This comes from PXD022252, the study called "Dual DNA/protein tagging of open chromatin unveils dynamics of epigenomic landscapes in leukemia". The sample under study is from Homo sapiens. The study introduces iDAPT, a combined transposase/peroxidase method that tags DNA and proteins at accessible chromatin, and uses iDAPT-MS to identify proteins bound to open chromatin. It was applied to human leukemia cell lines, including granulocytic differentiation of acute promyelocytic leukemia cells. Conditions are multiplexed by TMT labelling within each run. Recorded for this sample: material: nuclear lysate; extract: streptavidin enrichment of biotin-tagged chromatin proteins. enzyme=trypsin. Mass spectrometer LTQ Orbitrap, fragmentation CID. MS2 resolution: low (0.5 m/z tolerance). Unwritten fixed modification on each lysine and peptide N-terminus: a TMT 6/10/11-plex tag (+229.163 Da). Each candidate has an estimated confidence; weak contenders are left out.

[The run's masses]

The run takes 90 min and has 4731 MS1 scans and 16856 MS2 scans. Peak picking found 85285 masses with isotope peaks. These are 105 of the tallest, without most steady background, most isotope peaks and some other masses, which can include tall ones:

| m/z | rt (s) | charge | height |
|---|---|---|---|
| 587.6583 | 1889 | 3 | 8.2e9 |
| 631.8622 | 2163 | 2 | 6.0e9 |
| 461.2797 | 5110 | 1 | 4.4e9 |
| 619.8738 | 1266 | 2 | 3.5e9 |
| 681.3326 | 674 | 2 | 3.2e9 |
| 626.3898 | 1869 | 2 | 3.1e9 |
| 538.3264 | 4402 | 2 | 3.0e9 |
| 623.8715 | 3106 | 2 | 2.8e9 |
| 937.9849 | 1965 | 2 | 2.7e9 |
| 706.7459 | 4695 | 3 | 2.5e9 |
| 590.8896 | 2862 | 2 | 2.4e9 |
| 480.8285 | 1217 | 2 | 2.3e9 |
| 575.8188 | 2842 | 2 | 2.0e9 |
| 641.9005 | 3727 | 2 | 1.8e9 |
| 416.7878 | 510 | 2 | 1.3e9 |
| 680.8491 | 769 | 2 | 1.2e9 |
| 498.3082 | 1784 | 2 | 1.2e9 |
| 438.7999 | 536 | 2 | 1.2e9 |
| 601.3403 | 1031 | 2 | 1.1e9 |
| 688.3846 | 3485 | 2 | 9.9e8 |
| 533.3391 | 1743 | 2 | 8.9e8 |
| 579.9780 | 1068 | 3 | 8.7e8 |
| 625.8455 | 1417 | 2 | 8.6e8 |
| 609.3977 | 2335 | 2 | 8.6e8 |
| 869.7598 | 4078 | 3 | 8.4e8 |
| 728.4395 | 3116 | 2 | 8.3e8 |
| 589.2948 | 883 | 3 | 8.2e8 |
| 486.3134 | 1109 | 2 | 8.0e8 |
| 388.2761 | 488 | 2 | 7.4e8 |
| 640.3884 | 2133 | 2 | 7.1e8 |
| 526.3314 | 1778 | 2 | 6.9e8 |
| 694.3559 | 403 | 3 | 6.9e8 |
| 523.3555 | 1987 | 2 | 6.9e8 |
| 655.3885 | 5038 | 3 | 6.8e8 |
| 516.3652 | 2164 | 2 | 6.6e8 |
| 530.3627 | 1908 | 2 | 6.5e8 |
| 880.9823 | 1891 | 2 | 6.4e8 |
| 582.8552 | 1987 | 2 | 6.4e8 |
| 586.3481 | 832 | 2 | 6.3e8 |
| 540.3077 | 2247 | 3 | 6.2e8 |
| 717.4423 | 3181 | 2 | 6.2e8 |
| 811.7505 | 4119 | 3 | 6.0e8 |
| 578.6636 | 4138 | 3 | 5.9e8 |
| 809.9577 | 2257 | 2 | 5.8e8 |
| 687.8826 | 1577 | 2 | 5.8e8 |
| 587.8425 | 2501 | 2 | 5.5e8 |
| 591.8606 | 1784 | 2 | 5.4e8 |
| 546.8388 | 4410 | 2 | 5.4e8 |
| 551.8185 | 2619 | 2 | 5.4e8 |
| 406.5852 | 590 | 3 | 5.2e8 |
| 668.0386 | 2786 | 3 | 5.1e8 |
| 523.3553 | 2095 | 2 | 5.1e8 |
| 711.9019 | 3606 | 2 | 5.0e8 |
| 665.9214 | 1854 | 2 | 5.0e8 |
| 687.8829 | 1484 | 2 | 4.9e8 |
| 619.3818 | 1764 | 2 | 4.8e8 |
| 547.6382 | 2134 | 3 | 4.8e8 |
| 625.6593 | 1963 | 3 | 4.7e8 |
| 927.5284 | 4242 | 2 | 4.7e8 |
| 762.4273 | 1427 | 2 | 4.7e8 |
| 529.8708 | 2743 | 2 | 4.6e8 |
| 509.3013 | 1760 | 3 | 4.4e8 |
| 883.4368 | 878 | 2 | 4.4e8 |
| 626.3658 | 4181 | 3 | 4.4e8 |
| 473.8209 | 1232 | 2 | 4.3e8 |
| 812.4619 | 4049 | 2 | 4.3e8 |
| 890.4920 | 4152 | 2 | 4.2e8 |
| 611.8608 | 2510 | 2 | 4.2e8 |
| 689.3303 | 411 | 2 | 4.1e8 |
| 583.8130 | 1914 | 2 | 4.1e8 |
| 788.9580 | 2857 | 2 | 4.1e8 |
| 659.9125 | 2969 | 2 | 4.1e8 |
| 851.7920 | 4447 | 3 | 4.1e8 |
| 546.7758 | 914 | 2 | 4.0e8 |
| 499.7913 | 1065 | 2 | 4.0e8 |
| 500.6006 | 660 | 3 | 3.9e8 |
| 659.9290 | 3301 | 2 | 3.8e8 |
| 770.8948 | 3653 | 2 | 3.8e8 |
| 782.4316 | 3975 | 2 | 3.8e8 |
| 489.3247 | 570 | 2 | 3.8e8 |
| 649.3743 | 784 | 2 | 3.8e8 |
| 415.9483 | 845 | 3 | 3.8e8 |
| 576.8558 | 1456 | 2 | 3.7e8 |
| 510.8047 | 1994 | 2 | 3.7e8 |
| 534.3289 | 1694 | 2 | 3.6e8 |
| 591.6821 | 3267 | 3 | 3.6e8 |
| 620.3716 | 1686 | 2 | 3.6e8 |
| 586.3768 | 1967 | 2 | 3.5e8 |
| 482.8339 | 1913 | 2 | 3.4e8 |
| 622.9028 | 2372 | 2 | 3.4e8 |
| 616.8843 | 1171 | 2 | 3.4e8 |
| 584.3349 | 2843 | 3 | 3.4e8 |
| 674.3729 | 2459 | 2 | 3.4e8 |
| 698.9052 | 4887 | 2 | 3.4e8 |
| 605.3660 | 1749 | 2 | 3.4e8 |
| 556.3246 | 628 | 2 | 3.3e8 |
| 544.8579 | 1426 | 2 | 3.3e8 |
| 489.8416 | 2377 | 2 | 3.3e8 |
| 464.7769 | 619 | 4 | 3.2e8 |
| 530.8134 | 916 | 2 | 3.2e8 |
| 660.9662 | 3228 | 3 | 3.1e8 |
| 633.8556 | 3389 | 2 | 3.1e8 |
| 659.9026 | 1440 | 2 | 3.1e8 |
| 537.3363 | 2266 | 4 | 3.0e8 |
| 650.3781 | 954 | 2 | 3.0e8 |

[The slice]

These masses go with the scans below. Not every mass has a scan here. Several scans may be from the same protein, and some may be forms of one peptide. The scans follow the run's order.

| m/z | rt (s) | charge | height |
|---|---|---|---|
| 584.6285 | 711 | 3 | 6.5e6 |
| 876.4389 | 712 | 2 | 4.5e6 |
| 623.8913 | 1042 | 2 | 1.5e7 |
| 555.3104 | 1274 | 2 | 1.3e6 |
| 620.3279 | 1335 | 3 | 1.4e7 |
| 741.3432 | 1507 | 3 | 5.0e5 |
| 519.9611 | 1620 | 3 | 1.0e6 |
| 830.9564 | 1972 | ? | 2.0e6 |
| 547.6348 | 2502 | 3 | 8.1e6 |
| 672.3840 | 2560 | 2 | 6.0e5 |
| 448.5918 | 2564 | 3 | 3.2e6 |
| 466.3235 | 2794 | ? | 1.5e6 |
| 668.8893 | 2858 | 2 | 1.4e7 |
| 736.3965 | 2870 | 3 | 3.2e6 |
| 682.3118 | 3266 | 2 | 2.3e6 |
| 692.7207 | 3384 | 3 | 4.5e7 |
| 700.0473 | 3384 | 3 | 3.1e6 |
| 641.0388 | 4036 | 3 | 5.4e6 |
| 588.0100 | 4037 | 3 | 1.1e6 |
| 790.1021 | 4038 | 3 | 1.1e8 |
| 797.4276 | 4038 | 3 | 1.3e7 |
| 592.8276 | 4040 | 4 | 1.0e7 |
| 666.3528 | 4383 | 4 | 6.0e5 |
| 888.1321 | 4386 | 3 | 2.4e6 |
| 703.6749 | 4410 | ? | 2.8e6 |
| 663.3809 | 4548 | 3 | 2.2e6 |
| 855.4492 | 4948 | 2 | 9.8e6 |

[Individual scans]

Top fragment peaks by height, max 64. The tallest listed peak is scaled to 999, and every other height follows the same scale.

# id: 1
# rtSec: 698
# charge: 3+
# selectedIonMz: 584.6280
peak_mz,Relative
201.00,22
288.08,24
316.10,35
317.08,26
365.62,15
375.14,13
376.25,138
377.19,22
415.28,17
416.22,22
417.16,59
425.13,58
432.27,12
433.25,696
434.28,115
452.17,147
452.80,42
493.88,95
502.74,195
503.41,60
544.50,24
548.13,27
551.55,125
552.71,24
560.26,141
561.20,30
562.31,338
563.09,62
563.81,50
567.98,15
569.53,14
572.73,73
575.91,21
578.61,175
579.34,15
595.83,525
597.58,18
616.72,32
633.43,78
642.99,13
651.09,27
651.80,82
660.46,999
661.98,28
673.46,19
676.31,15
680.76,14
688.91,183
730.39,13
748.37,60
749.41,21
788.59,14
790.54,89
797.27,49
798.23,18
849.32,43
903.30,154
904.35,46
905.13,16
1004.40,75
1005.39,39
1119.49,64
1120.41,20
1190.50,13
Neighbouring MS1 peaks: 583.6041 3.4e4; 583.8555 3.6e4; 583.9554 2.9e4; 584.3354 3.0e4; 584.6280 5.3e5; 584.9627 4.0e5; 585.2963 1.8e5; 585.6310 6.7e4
Shortlist:
- DSDENLTDAEGK | near certain
Fragment annotation: 376.25 [y1] | 377.19 [y1 isotope] | 425.13 [y6++] | 433.25 [y2] | 434.28 [y2 isotope] | 452.17 [b6++] | 493.88 [b7-H2O++] | 502.74 [b7++] | 551.55 [b8-H2O++] | 560.26 [b8++] | 562.31 [y3] | 578.61 [p-H2O+++] | 595.83 [b9++] | 633.43 [y4] | 660.46 [b10++] | 676.31 [b4] | 688.91 [b11++] | 748.37 [y5] | 749.41 [y5 isotope] | 849.32 [y6] | 903.30 [b6] | 904.35 [b6 isotope] | 1004.40 [b7] | 1005.39 [b7 isotope] | 1119.49 [b8] | 1120.41 [b8 isotope] | 1190.50 [b9]

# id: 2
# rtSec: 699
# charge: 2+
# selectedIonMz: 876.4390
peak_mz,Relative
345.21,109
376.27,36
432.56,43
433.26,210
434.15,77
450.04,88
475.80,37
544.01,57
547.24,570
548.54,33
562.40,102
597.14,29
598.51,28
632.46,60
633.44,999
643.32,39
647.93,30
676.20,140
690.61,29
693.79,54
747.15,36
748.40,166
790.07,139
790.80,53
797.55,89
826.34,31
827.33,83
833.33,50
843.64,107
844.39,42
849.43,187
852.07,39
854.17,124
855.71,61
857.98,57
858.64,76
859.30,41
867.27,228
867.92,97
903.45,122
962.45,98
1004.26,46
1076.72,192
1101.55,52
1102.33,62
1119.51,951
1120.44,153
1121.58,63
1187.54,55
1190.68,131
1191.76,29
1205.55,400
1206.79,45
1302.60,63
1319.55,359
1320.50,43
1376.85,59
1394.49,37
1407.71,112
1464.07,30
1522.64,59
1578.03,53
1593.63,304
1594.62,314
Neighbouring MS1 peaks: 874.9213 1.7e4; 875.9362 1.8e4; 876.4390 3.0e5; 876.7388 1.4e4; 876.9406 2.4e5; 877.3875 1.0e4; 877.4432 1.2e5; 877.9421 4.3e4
Same neutral mass as scan 1, in a different charge state and at about the same time. The peaks in common include that scan's b8, b9, y1, y2, y3, y4, y5 and y6.
Shortlist:
- DSDENLTDAEGK | near certain
Fragment annotation: 345.21 [b1] | 376.27 [y1] | 433.26 [y2] | 434.15 [y2 isotope] | 547.24 [b3] | 562.40 [y3] | 633.44 [y4] | 676.20 [b4] | 748.40 [y5] | 849.43 [y6] | 867.27 [p-H2O++] | 903.45 [b6] | 962.45 [y7] | 1076.72 [y8] | 1101.55 [b8-H2O] | 1119.51 [b8] | 1120.44 [b8 isotope] | 1187.54 [y9-H2O] | 1190.68 [b9] | 1191.76 [b9 isotope] | 1205.55 [y9] | 1319.55 [b10] | 1320.50 [b10 isotope] | 1407.71 [y11]

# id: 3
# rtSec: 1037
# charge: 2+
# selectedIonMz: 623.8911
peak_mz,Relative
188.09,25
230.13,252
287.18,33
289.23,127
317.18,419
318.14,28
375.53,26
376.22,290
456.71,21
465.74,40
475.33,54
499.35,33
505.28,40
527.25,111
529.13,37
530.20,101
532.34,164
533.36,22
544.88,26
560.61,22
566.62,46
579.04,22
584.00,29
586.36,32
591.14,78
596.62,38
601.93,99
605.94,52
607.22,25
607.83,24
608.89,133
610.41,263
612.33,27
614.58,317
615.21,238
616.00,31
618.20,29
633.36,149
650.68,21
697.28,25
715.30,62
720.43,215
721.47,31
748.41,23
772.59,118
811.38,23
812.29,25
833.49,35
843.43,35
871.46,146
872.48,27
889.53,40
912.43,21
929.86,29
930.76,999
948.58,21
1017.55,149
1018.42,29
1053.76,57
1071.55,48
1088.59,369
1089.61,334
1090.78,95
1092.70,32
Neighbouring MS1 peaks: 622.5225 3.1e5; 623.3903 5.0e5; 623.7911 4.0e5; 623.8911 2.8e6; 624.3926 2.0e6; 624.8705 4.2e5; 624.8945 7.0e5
Shortlist:
- SPLSTGVK | near certain
Fragment annotation: 289.23 [a1] | 317.18 [b1] | 376.22 [y1] | 465.74 [y7++] | 475.33 [y2] | 499.35 [a3] | 527.25 [b3] | 532.34 [y3] | 533.36 [y3 isotope] | 586.36 [a4] | 614.58 [p-H2O++] | 633.36 [y4] | 715.30 [b5] | 720.43 [y5] | 721.47 [y5 isotope] | 772.59 [b6] | 833.49 [y6] | 871.46 [b7] | 872.48 [b7 isotope] | 930.76 [y7]

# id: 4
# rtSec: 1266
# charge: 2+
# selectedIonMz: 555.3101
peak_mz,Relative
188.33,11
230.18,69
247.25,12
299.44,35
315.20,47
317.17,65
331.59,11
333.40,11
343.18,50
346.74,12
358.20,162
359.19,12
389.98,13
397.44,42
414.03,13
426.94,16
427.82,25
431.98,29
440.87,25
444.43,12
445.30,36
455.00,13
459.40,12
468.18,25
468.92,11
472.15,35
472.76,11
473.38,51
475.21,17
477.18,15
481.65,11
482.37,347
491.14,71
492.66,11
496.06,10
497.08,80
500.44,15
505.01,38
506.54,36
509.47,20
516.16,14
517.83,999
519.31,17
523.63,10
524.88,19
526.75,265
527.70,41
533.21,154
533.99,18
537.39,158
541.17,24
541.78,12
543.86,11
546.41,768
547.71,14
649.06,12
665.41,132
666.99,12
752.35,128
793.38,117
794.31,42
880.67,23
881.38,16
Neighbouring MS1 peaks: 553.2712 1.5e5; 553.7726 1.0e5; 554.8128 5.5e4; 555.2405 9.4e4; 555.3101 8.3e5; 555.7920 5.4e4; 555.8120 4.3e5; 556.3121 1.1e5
Shortlist: unassigned

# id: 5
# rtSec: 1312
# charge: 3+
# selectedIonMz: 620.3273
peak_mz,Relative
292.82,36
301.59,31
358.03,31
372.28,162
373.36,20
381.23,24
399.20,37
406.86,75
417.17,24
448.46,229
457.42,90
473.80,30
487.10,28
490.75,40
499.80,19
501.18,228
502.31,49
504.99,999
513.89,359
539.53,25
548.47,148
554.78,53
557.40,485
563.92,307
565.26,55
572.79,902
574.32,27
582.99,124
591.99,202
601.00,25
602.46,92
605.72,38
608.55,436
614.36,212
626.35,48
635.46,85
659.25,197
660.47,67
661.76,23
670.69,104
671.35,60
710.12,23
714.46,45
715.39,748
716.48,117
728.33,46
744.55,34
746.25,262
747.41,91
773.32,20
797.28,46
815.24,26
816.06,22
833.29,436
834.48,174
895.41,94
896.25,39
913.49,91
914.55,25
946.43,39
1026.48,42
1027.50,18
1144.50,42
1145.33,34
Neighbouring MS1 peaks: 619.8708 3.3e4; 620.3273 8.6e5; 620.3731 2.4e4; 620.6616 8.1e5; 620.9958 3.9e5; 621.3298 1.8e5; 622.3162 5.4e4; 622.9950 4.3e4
Shortlist:
- SSTPLPTISSSAENT(-h2o)R | toss-up
- SSTPLPTISSS(-h2o)AENTR | long shot
- SSTPLPTISS(-h2o)SAENTR | long shot
Too few site-determining ions to place the modification firmly.
Fragment annotation under the best match: 372.28 [y3] | 373.36 [y3 isotope] | 417.17 [y8++] | 457.42 [b7++] | 473.80 [y9++] | 501.18 [y4] | 502.31 [y4 isotope] | 504.99 [b8-H2O++] | 513.89 [b8++] | 548.47 [b9-H2O++] | 557.40 [b9++] | 563.92 [y11-H2O++] | 572.79 [y11++] | 574.32 [a4] | 591.99 [b10-H2O++] | 614.36 [p-H2O+++] | 635.46 [b11-H2O++] | 659.25 [y6] | 715.39 [b5] | 716.48 [b5 isotope] | 746.25 [y7] | 747.41 [y7 isotope] | 833.29 [y8] | 834.48 [y8 isotope] | 895.41 [b7-H2O] | 896.25 [b7-H2O isotope] | 913.49 [b7] | 914.55 [b7 isotope] | 946.43 [y9] | 1026.48 [b8] | 1027.50 [b8 isotope] | 1144.50 [y11] | 1145.33 [y11 isotope]

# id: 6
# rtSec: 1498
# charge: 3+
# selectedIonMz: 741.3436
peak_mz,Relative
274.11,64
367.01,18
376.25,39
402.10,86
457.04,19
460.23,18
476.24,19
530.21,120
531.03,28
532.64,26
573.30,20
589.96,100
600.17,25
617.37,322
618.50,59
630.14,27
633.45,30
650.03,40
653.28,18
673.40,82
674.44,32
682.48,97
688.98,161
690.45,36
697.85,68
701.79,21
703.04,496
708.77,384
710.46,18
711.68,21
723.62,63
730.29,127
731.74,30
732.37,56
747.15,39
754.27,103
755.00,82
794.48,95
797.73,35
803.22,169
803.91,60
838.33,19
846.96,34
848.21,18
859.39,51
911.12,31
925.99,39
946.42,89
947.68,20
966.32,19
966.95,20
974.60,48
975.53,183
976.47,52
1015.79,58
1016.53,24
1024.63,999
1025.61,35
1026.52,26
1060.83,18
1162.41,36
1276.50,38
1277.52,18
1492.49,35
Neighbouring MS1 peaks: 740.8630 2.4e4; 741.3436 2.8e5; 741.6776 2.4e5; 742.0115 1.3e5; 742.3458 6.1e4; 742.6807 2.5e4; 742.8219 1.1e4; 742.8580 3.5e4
Shortlist:
- SGYIS(ph)ESENSEISQQVR | toss-up
- SGYISES(ph)ENSEISQQVR | toss-up
Too few site-determining ions to place the modification firmly.
Fragment annotation under the best match: 274.11 [y2] | 402.10 [y3] | 530.21 [y4] | 532.64 [b8-H3PO4++] | 589.96 [b9-H3PO4++] | 600.17 [y5-NH3] | 617.37 [y5] | 618.50 [y5 isotope] | 633.45 [b10-H3PO4++] | 673.40 [b10-H2O++] | 682.48 [b10++] | 697.85 [b11-H3PO4++] | 703.04 [y12++] | 708.77 [p-H3PO4+++] | 730.29 [y6] | 754.27 [b12-H3PO4++] | 794.48 [y14-H3PO4++ or b12-H2O++] | 797.73 [b13-H3PO4++] | 803.22 [b12++] | 846.96 [b13++] | 859.39 [y7] | 911.12 [b14++] | 925.99 [b15-H3PO4++] | 946.42 [y8 or b6] | 1024.63 [b16++] | 1162.41 [b8] | 1492.49 [b11]

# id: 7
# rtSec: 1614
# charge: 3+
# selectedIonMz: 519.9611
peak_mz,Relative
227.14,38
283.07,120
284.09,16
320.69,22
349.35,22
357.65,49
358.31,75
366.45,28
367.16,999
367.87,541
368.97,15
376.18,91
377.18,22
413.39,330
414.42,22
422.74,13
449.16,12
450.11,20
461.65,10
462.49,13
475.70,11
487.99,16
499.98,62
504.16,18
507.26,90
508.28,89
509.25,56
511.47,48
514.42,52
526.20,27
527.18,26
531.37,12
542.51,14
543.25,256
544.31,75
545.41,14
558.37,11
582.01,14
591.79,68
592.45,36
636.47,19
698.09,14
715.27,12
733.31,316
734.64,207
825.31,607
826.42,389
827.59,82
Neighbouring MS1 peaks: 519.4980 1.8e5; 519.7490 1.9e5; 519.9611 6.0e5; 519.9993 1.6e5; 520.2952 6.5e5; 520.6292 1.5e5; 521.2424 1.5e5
Shortlist:
- AELPGQPEMK | near certain
Fragment annotation: 349.35 [b5++] | 367.16 [y4++] | 376.18 [y1] | 377.18 [y1 isotope] | 413.39 [b6++] | 507.26 [y2] | 543.25 [b3] | 544.31 [b3 isotope] | 591.79 [b9++] | 733.31 [y4] | 825.31 [b6] | 826.42 [b6 isotope]

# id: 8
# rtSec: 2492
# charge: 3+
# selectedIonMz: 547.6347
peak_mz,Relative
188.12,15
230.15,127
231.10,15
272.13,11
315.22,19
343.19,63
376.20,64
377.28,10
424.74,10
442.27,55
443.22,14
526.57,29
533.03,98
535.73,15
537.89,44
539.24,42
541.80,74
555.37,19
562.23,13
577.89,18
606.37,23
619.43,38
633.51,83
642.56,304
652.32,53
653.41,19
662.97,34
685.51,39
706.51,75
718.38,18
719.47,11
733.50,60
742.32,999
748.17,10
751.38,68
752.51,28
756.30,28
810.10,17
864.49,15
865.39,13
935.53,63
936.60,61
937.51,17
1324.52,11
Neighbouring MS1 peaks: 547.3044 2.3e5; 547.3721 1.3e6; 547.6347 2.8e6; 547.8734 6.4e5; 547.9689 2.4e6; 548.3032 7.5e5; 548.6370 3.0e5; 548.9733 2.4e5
Shortlist:
- SISLYYTGEK + a sodium ion in place of a proton (+21.982 Da) (site open) | toss-up
- M(ox)VTPYANGWK | long shot
More than one peptide fits the precursor and some of the fragments.
Fragment annotation under the best match: 343.19 [y4++] | 376.20 [y1] | 377.28 [y1 isotope] | 541.80 [p-H2O+++] | 606.37 [y8++] | 633.51 [b9++] | 662.97 [y9++] | 685.51 [y4]

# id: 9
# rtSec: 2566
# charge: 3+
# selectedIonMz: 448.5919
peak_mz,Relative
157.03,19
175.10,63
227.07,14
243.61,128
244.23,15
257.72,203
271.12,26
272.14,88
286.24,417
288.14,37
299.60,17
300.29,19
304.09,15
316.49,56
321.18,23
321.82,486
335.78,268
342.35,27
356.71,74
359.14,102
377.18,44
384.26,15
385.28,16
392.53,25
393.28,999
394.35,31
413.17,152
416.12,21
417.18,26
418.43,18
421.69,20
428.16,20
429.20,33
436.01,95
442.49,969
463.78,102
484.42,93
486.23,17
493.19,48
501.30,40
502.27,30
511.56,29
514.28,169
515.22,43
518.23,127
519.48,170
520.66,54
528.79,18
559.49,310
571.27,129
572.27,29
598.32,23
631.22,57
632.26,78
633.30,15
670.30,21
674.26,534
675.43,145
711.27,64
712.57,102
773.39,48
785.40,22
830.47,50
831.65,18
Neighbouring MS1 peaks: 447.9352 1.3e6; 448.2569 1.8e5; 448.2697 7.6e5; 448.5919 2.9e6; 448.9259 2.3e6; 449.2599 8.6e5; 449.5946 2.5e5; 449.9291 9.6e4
Shortlist:
- FHGVDLSALR | near certain
Fragment annotation: 175.10 [y1] | 257.72 [b2++] | 286.24 [b3++] | 288.14 [y2] | 335.78 [b4++] | 359.14 [y3] | 377.18 [b1] | 393.28 [b5++] | 428.16 [y4-H2O] | 429.20 [y4-NH3] | 442.49 [p-H2O+++] | 484.42 [y9++ or b7-H2O++] | 493.19 [b7++] | 514.28 [b2] | 515.22 [b2 isotope] | 559.49 [y5] | 571.27 [b3] | 572.27 [b3 isotope] | 670.30 [b4] | 674.26 [y6] | 675.43 [y6 isotope] | 773.39 [y7] | 785.40 [b5] | 830.47 [y8] | 831.65 [y8 isotope]

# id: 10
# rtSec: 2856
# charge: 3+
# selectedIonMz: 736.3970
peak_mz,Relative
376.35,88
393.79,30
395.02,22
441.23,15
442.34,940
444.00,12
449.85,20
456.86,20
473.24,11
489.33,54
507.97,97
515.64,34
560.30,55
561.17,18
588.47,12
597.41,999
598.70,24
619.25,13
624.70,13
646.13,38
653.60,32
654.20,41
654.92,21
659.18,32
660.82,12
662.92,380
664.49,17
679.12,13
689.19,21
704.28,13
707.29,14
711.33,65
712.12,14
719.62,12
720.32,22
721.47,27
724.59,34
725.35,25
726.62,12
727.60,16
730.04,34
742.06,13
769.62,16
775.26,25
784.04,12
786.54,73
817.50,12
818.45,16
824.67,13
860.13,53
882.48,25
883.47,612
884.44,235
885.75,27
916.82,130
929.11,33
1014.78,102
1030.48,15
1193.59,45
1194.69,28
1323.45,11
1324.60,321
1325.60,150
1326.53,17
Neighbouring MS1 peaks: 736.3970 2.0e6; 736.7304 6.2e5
Shortlist:
- DSQVGTVNYMPPEAIK | near certain
Fragment annotation: 376.35 [y1] | 393.79 [y5++] | 442.34 [y6++] | 489.33 [y2] | 507.97 [y7++] | 597.41 [b9++] | 659.18 [b4] | 662.92 [b10++] | 711.33 [b11++] | 775.26 [y12++] | 786.54 [y5] | 860.13 [b14++] | 883.47 [y6] | 884.44 [y6 isotope] | 916.82 [b15++] | 1014.78 [y7] | 1193.59 [b9] | 1194.69 [b9 isotope] | 1324.60 [b10] | 1325.60 [b10 isotope]

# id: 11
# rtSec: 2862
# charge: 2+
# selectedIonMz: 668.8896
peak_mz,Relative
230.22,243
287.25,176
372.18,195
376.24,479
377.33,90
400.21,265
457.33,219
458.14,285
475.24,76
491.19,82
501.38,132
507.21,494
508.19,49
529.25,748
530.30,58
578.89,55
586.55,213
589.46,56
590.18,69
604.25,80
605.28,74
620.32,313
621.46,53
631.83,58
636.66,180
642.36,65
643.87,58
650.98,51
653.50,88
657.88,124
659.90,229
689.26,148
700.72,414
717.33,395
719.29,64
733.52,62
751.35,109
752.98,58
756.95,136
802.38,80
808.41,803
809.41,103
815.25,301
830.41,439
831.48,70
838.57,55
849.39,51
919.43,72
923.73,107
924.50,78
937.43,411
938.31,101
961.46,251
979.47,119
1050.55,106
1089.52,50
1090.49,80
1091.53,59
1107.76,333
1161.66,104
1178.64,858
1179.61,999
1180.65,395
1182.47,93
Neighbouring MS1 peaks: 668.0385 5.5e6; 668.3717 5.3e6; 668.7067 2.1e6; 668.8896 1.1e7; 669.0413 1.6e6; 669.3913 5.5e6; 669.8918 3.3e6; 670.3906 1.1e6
Shortlist:
- GIEGMIMK | near certain
Fragment annotation: 287.25 [b1] | 372.18 [a2] | 376.24 [y1] | 377.33 [y1 isotope] | 400.21 [b2] | 501.38 [a3] | 507.21 [y2] | 508.19 [y2 isotope] | 529.25 [b3] | 530.30 [b3 isotope] | 620.32 [y3] | 621.46 [y3 isotope] | 659.90 [p-H2O++] | 717.33 [b5] | 751.35 [y4] | 802.38 [a6] | 808.41 [y5] | 809.41 [y5 isotope] | 830.41 [b6] | 831.48 [b6 isotope] | 919.43 [y6-H2O] | 937.43 [y6] | 938.31 [y6 isotope] | 961.46 [b7] | 1050.55 [y7]

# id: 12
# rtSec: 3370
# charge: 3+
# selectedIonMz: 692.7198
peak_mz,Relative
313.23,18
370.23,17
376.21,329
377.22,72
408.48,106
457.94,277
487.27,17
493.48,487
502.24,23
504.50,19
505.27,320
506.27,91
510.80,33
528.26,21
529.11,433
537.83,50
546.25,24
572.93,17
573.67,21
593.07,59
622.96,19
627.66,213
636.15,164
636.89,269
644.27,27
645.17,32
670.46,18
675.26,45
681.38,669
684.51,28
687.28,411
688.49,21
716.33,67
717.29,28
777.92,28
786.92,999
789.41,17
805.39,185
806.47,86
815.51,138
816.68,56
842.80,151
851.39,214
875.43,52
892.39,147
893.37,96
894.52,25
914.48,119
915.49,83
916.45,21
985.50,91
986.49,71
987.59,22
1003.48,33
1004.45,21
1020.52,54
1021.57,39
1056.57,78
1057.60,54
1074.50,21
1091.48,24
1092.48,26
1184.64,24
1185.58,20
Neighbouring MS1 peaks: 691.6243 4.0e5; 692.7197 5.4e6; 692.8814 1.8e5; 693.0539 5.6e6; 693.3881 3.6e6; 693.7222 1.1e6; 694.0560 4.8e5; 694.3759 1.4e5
Shortlist:
- TNLSAVVAAQSNWEK | near certain
Fragment annotation: 376.21 [y1] | 377.22 [y1 isotope] | 408.48 [b6++] | 457.94 [b7++] | 493.48 [b8++] | 505.27 [y2] | 506.27 [y2 isotope] | 510.80 [y6++] | 529.11 [b9++] | 546.25 [y7++] | 636.15 [b11++] | 786.92 [b13++] | 805.39 [y4] | 806.47 [y4 isotope] | 815.51 [b6] | 816.68 [b6 isotope] | 851.39 [b14++] | 875.43 [y5-NH3] | 892.39 [y5] | 893.37 [y5 isotope] | 914.48 [b7] | 915.49 [b7 isotope] | 985.50 [b8] | 986.49 [b8 isotope] | 1003.48 [y6-NH3] | 1004.45 [y6-NH3 isotope] | 1020.52 [y6] | 1021.57 [y6 isotope] | 1056.57 [b9] | 1057.60 [b9 isotope] | 1074.50 [y7-NH3] | 1091.48 [y7] | 1184.64 [b10] | 1185.58 [b10 isotope]

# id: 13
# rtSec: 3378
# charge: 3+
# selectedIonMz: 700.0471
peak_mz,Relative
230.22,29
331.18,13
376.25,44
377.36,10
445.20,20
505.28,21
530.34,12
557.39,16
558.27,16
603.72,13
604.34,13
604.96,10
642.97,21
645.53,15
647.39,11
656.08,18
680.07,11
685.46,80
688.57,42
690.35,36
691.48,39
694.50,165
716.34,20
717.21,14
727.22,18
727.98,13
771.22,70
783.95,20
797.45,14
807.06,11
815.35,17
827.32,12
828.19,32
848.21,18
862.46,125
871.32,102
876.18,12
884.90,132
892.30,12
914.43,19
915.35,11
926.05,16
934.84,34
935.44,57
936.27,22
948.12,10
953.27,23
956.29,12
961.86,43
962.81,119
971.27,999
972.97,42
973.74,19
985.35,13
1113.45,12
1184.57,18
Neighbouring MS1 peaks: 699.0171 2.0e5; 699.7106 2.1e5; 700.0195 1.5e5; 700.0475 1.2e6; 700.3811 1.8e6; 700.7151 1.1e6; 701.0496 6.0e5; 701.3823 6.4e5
Shortlist: not identified

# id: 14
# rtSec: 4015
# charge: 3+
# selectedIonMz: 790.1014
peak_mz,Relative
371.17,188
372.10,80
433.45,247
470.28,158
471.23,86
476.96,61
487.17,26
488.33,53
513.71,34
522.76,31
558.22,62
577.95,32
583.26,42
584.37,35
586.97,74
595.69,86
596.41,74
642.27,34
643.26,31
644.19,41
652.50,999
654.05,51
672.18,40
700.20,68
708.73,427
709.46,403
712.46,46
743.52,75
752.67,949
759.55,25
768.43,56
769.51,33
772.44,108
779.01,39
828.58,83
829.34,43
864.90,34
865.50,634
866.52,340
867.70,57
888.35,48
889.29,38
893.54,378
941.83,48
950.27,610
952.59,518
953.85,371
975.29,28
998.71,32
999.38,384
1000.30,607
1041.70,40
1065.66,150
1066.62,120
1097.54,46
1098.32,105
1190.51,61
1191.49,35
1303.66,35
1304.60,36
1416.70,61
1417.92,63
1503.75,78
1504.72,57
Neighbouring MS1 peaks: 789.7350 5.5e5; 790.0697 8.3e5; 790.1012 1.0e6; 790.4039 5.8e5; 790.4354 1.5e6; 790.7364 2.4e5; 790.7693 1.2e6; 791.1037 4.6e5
Shortlist:
- ALEESESSQLISPPLAQAIR | near certain
Fragment annotation: 433.45 [y8++] | 470.28 [y4-NH3] | 476.96 [y9++] | 487.17 [y4] | 558.22 [y5] | 595.69 [b9++] | 652.50 [b10++] | 654.05 [y12++] | 672.18 [b4] | 708.73 [b11++] | 743.52 [b12-H2O++] | 752.67 [b12++] | 759.55 [b5] | 768.43 [y7] | 769.51 [y7 isotope] | 865.50 [y8] | 866.52 [y8 isotope] | 888.35 [b6] | 952.59 [y9] | 975.29 [b7] | 1065.66 [y10] | 1066.62 [y10 isotope] | 1097.54 [b19++] | 1190.51 [b9] | 1191.49 [b9 isotope] | 1303.66 [b10] | 1304.60 [b10 isotope] | 1416.70 [b11] | 1503.75 [b12] | 1504.72 [b12 isotope]

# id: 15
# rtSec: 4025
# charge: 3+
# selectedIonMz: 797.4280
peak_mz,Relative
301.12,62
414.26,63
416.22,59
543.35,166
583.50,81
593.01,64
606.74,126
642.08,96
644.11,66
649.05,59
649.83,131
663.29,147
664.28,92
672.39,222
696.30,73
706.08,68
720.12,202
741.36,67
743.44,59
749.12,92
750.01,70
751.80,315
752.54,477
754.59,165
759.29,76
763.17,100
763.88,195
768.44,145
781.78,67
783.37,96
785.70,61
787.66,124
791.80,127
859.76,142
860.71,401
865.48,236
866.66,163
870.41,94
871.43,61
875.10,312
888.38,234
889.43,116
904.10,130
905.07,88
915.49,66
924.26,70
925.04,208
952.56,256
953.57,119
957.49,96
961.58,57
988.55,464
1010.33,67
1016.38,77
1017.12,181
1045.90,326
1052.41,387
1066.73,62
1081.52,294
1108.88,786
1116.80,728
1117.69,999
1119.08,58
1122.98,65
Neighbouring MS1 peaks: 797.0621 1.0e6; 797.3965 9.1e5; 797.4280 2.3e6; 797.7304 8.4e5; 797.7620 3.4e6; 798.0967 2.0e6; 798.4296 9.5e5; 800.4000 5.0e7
Shortlist:
- ALEESESSQLISPPLAQAIR, carrying a sodium ion in place of a proton (+21.982 Da) at an undetermined site | toss-up
Fragment annotation: 301.12 [b1] | 414.26 [b2] | 543.35 [b3] | 663.29 [b10++] | 672.39 [b4] | 720.12 [b11++] | 741.36 [b5-H2O] | 754.59 [b12-H2O++] | 759.29 [b5] | 763.88 [b12++] | 768.44 [y7] | 791.80 [p-H2O+++] | 860.71 [b14++] | 865.48 [y8] | 866.66 [y8 isotope] | 915.49 [y17-H2O++] | 952.56 [y9] | 953.57 [y9 isotope] | 1045.90 [y19++] | 1052.41 [b18++] | 1108.88 [b19++]

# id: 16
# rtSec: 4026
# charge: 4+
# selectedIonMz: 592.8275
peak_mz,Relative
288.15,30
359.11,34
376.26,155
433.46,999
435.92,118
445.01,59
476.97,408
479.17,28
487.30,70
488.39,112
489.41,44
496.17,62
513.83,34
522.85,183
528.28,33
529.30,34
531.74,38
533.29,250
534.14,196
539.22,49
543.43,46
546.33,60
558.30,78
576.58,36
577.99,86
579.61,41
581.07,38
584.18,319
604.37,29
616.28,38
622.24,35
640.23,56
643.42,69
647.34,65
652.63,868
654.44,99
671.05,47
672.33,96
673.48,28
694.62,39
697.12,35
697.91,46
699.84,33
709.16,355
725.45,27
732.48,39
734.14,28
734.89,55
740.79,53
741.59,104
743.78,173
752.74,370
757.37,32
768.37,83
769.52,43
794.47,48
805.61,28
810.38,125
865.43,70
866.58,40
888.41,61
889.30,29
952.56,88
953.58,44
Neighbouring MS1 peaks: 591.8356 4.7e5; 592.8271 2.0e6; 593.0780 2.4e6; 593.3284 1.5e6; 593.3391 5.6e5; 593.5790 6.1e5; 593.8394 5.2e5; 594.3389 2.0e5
Same neutral mass as scan 14, at another charge and at about the same time. Recurring here: scan 14's b12++, y4, y5, y7, y8, y8++, y9 and y9++.
Shortlist:
- ALEESESSQLISPPLAQAIR | near certain
Fragment annotation: 288.15 [y2] | 359.11 [y3] | 433.46 [y8++] | 476.97 [y9++] | 487.30 [y4] | 488.39 [b7++] | 533.29 [y10++] | 543.43 [b3] | 558.30 [y5] | 652.63 [b10++] | 672.33 [b4] | 673.48 [b4 isotope] | 709.16 [b11++] | 752.74 [b12++] | 768.37 [y7] | 769.52 [y7 isotope] | 805.61 [y15++] | 865.43 [y8] | 866.58 [y8 isotope] | 888.41 [b6] | 889.30 [b6 isotope] | 952.56 [y9] | 953.58 [y9 isotope]

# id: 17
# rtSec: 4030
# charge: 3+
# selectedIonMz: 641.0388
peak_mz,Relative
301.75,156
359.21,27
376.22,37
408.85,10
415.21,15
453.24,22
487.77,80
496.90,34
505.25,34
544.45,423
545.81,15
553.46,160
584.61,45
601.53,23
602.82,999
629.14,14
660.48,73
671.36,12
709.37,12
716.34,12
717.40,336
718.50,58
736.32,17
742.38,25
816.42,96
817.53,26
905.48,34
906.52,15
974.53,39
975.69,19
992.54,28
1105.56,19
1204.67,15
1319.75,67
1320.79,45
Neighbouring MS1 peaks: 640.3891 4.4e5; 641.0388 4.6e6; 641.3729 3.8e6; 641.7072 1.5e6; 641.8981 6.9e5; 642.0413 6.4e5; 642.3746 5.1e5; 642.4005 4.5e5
Shortlist:
- QLISAYSLVDPEK | near certain
Fragment annotation: 301.75 [y3++] | 376.22 [y1] | 487.77 [b7-H2O++] | 496.90 [b7++] | 505.25 [y2] | 544.45 [b8-H2O++] | 553.46 [b8++] | 602.82 [b9++] | 671.36 [b4] | 717.40 [y4] | 718.50 [y4 isotope] | 742.38 [b5] | 816.42 [y5] | 817.53 [y5 isotope] | 905.48 [b6] | 906.52 [b6 isotope] | 974.53 [b7-H2O] | 975.69 [b7-H2O isotope] | 992.54 [b7] | 1105.56 [b8] | 1204.67 [b9] | 1319.75 [b10] | 1320.79 [b10 isotope]

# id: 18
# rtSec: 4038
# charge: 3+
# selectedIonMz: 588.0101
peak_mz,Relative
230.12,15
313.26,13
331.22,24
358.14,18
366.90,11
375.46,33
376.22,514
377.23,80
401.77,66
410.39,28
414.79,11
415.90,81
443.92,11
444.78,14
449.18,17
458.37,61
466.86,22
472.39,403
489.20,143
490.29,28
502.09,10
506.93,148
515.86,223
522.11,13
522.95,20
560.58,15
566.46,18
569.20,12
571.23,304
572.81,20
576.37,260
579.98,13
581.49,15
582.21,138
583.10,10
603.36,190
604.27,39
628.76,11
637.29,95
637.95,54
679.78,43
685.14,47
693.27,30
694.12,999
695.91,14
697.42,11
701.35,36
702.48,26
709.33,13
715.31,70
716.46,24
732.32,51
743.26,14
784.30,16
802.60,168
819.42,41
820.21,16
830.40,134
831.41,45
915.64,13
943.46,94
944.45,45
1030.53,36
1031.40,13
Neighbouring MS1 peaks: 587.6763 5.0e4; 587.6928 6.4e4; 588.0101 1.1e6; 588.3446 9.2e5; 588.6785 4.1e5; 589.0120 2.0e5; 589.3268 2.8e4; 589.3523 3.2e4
Shortlist:
- QMVLELSENLK | near certain
Fragment annotation: 376.22 [y1] | 377.23 [y1 isotope] | 410.39 [y5++] | 415.90 [b5++] | 466.86 [y6++] | 472.39 [b6++] | 489.20 [b2 or y2] | 506.93 [b7-H2O++] | 515.86 [b7++] | 571.23 [b8-H2O++ or b3-NH3] | 582.21 [p-H2O+++] | 603.36 [y3] | 604.27 [y3 isotope] | 637.29 [y9++ or b9++] | 694.12 [b10++] | 701.35 [b4] | 715.31 [y4-NH3] | 716.46 [y4-NH3 isotope] | 732.32 [y4] | 819.42 [y5] | 830.40 [b5] | 831.41 [b5 isotope] | 943.46 [b6] | 944.45 [b6 isotope] | 1030.53 [b7] | 1031.40 [b7 isotope]

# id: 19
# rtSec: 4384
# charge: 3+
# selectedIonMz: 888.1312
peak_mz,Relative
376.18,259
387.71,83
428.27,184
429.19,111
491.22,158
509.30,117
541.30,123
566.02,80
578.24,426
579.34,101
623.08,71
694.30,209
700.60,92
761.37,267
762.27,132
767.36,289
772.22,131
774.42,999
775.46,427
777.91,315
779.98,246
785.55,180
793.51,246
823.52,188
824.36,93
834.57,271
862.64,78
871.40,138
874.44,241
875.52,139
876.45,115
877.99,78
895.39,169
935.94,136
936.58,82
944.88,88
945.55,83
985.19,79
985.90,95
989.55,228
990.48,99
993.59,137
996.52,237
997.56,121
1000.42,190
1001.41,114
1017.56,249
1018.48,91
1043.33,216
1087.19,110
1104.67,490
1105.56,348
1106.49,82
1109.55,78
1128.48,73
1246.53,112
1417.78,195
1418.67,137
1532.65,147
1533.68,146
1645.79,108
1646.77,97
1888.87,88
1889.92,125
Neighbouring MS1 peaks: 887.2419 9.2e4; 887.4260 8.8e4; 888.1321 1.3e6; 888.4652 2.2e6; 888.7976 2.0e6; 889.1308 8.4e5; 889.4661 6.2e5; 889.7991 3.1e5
Shortlist:
- VVLGYLDDPSEDIQDPVSDK | near certain
Fragment annotation: 376.18 [y1] | 387.71 [y5++] | 428.27 [b2] | 491.22 [y2] | 509.30 [y7++] | 541.30 [b3] | 566.02 [y8++] | 578.24 [y3] | 579.34 [y3 isotope] | 623.08 [y9++] | 700.60 [b11-H2O++] | 761.37 [b5] | 762.27 [b5 isotope] | 767.36 [b12++] | 774.42 [y5] | 775.46 [y5 isotope] | 779.98 [y12++] | 823.52 [b13++] | 871.40 [y6-H2O] | 874.44 [b6] | 875.52 [b6 isotope] | 895.39 [y14++] | 935.94 [b15-H2O++] | 944.88 [b15++] | 989.55 [b7] | 990.48 [b7 isotope] | 993.59 [b16++] | 1000.42 [y7-NH3] | 1001.41 [y7-NH3 isotope] | 1017.56 [y7] | 1018.48 [y7 isotope] | 1043.33 [b17++] | 1104.67 [b8] | 1105.56 [b8 isotope] | 1417.78 [b11] | 1418.67 [b11 isotope] | 1532.65 [b12] | 1533.68 [b12 isotope] | 1645.79 [b13] | 1646.77 [b13 isotope] | 1888.87 [b15] | 1889.92 [b15 isotope]

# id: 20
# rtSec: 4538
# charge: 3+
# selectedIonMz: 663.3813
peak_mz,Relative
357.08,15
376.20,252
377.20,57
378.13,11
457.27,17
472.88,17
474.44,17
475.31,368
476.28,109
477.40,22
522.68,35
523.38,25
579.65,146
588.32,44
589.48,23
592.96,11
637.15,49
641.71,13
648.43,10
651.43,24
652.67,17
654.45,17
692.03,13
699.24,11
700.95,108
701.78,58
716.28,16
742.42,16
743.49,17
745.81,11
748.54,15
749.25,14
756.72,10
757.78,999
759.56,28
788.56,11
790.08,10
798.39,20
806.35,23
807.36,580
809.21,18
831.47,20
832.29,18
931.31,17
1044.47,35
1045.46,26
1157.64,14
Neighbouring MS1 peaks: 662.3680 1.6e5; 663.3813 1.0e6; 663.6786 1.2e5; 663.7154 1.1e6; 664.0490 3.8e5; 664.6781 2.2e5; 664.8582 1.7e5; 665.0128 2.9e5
Shortlist:
- ELTNEDLLDQLVK | near certain
Fragment annotation: 376.20 [y1] | 377.20 [y1 isotope] | 475.31 [y2] | 476.28 [y2 isotope] | 522.68 [b7++] | 579.65 [b8++] | 588.32 [y3] | 651.43 [y9++] | 700.95 [b10++] | 757.78 [b11++] | 807.36 [b12++] | 831.47 [y5] | 1044.47 [b7] | 1045.46 [b7 isotope]

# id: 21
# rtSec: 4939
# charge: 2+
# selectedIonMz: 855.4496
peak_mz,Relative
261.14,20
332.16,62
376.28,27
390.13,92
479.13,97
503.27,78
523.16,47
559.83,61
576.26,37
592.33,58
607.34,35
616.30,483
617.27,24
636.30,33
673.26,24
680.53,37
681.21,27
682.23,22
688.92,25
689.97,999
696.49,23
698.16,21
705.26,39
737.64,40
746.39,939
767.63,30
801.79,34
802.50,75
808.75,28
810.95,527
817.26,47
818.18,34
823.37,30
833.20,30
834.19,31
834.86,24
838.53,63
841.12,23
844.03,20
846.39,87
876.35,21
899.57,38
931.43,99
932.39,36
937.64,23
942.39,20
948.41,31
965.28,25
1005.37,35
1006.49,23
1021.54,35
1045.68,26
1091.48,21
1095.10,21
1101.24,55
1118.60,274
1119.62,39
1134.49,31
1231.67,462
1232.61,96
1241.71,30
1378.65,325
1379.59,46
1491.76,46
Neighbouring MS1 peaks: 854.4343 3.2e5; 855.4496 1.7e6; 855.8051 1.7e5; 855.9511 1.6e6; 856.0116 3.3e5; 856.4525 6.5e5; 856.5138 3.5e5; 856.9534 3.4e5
Shortlist:
- QFAEENGLLFLEA | near certain
Fragment annotation: 332.16 [y3] | 479.13 [y4] | 576.26 [b3] | 592.33 [y5] | 817.26 [b5-NH3] | 834.19 [b5] | 846.39 [p-H2O++] | 876.35 [y8] | 931.43 [b6-NH3] | 932.39 [b6-NH3 isotope] | 948.41 [b6] | 1118.60 [b8] | 1119.62 [b8 isotope] | 1134.49 [y10] | 1231.67 [b9] | 1232.61 [b9 isotope] | 1378.65 [b10] | 1379.59 [b10 isotope] | 1491.76 [b11]

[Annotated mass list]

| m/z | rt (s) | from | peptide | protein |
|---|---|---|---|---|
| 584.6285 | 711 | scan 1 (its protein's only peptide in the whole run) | DSDENLTDAEGK | CDCA2 (rests on one peptide) |
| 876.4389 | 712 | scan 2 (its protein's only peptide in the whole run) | DSDENLTDAEGK | CDCA2 (rests on one peptide) |
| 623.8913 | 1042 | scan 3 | SPLSTGVK | TASOR2 |
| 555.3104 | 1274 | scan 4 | unknown | - |
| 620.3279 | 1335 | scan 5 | SSTPLPTISSSAENT(-h2o)R (site uncertain) | TMPO |
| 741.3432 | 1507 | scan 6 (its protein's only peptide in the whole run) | SGYIS(ph)ESENSEISQQVR (site uncertain) | ATAD5 (rests on one peptide) |
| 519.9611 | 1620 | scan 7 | AELPGQPEMK | RREB1 |
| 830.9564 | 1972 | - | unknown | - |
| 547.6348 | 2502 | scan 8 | SISLYYTGEK, carrying a sodium ion in place of a proton (+21.982 Da) at an undetermined site (only a guess) | NCL, if the peptide is right |
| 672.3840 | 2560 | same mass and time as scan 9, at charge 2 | FHGVDLSALR | CARM1 |
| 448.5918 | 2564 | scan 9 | FHGVDLSALR | CARM1 |
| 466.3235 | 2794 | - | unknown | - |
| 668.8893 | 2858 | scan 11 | GIEGMIMK | PLD1 |
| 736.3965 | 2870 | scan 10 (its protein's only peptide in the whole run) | DSQVGTVNYMPPEAIK | TTK (rests on one peptide) |
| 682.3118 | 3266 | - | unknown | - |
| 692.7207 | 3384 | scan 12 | TNLSAVVAAQSNWEK | SRP72 |
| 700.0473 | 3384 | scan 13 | unknown | - |
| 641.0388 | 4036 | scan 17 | QLISAYSLVDPEK | SRP72 |
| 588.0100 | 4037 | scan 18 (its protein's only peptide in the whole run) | QMVLELSENLK | ST3GAL1 (rests on one peptide) |
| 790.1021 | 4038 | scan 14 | ALEESESSQLISPPLAQAIR | TMPO |
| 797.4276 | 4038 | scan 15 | ALEESESSQLISPPLAQAIR and a sodium ion in place of a proton (+21.982 Da), position not fixed by the fragments (only a guess) | TMPO, if the peptide is right |
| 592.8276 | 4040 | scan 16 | ALEESESSQLISPPLAQAIR | TMPO |
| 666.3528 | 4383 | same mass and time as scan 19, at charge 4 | VVLGYLDDPSEDIQDPVSDK | PLD1 |
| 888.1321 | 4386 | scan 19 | VVLGYLDDPSEDIQDPVSDK | PLD1 |
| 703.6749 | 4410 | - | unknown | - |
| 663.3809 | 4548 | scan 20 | ELTNEDLLDQLVK | TMPO |
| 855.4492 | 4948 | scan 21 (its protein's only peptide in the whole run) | QFAEENGLLFLEA | RAB14 (rests on one peptide) |

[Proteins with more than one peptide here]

- Scans 5, 14, 16 and 20: 3 peptides of Lamina-associated polypeptide 2, isoform alpha (TMPO, P42166). These scans cover residues 114-126, 158-173 and 359-378 of its 694 residues. Scan 15 may belong here too.
- Scans 11 and 19: 2 peptides of Phospholipase D1 (PLD1, Q13393). These scans cover residues 221-228 and 962-981 of its 1074 residues.
- Scans 12 and 17: 2 peptides of Signal recognition particle subunit SRP72 (SRP72, O76094). These scans cover residues 149-163 and 486-498 of its 671 residues.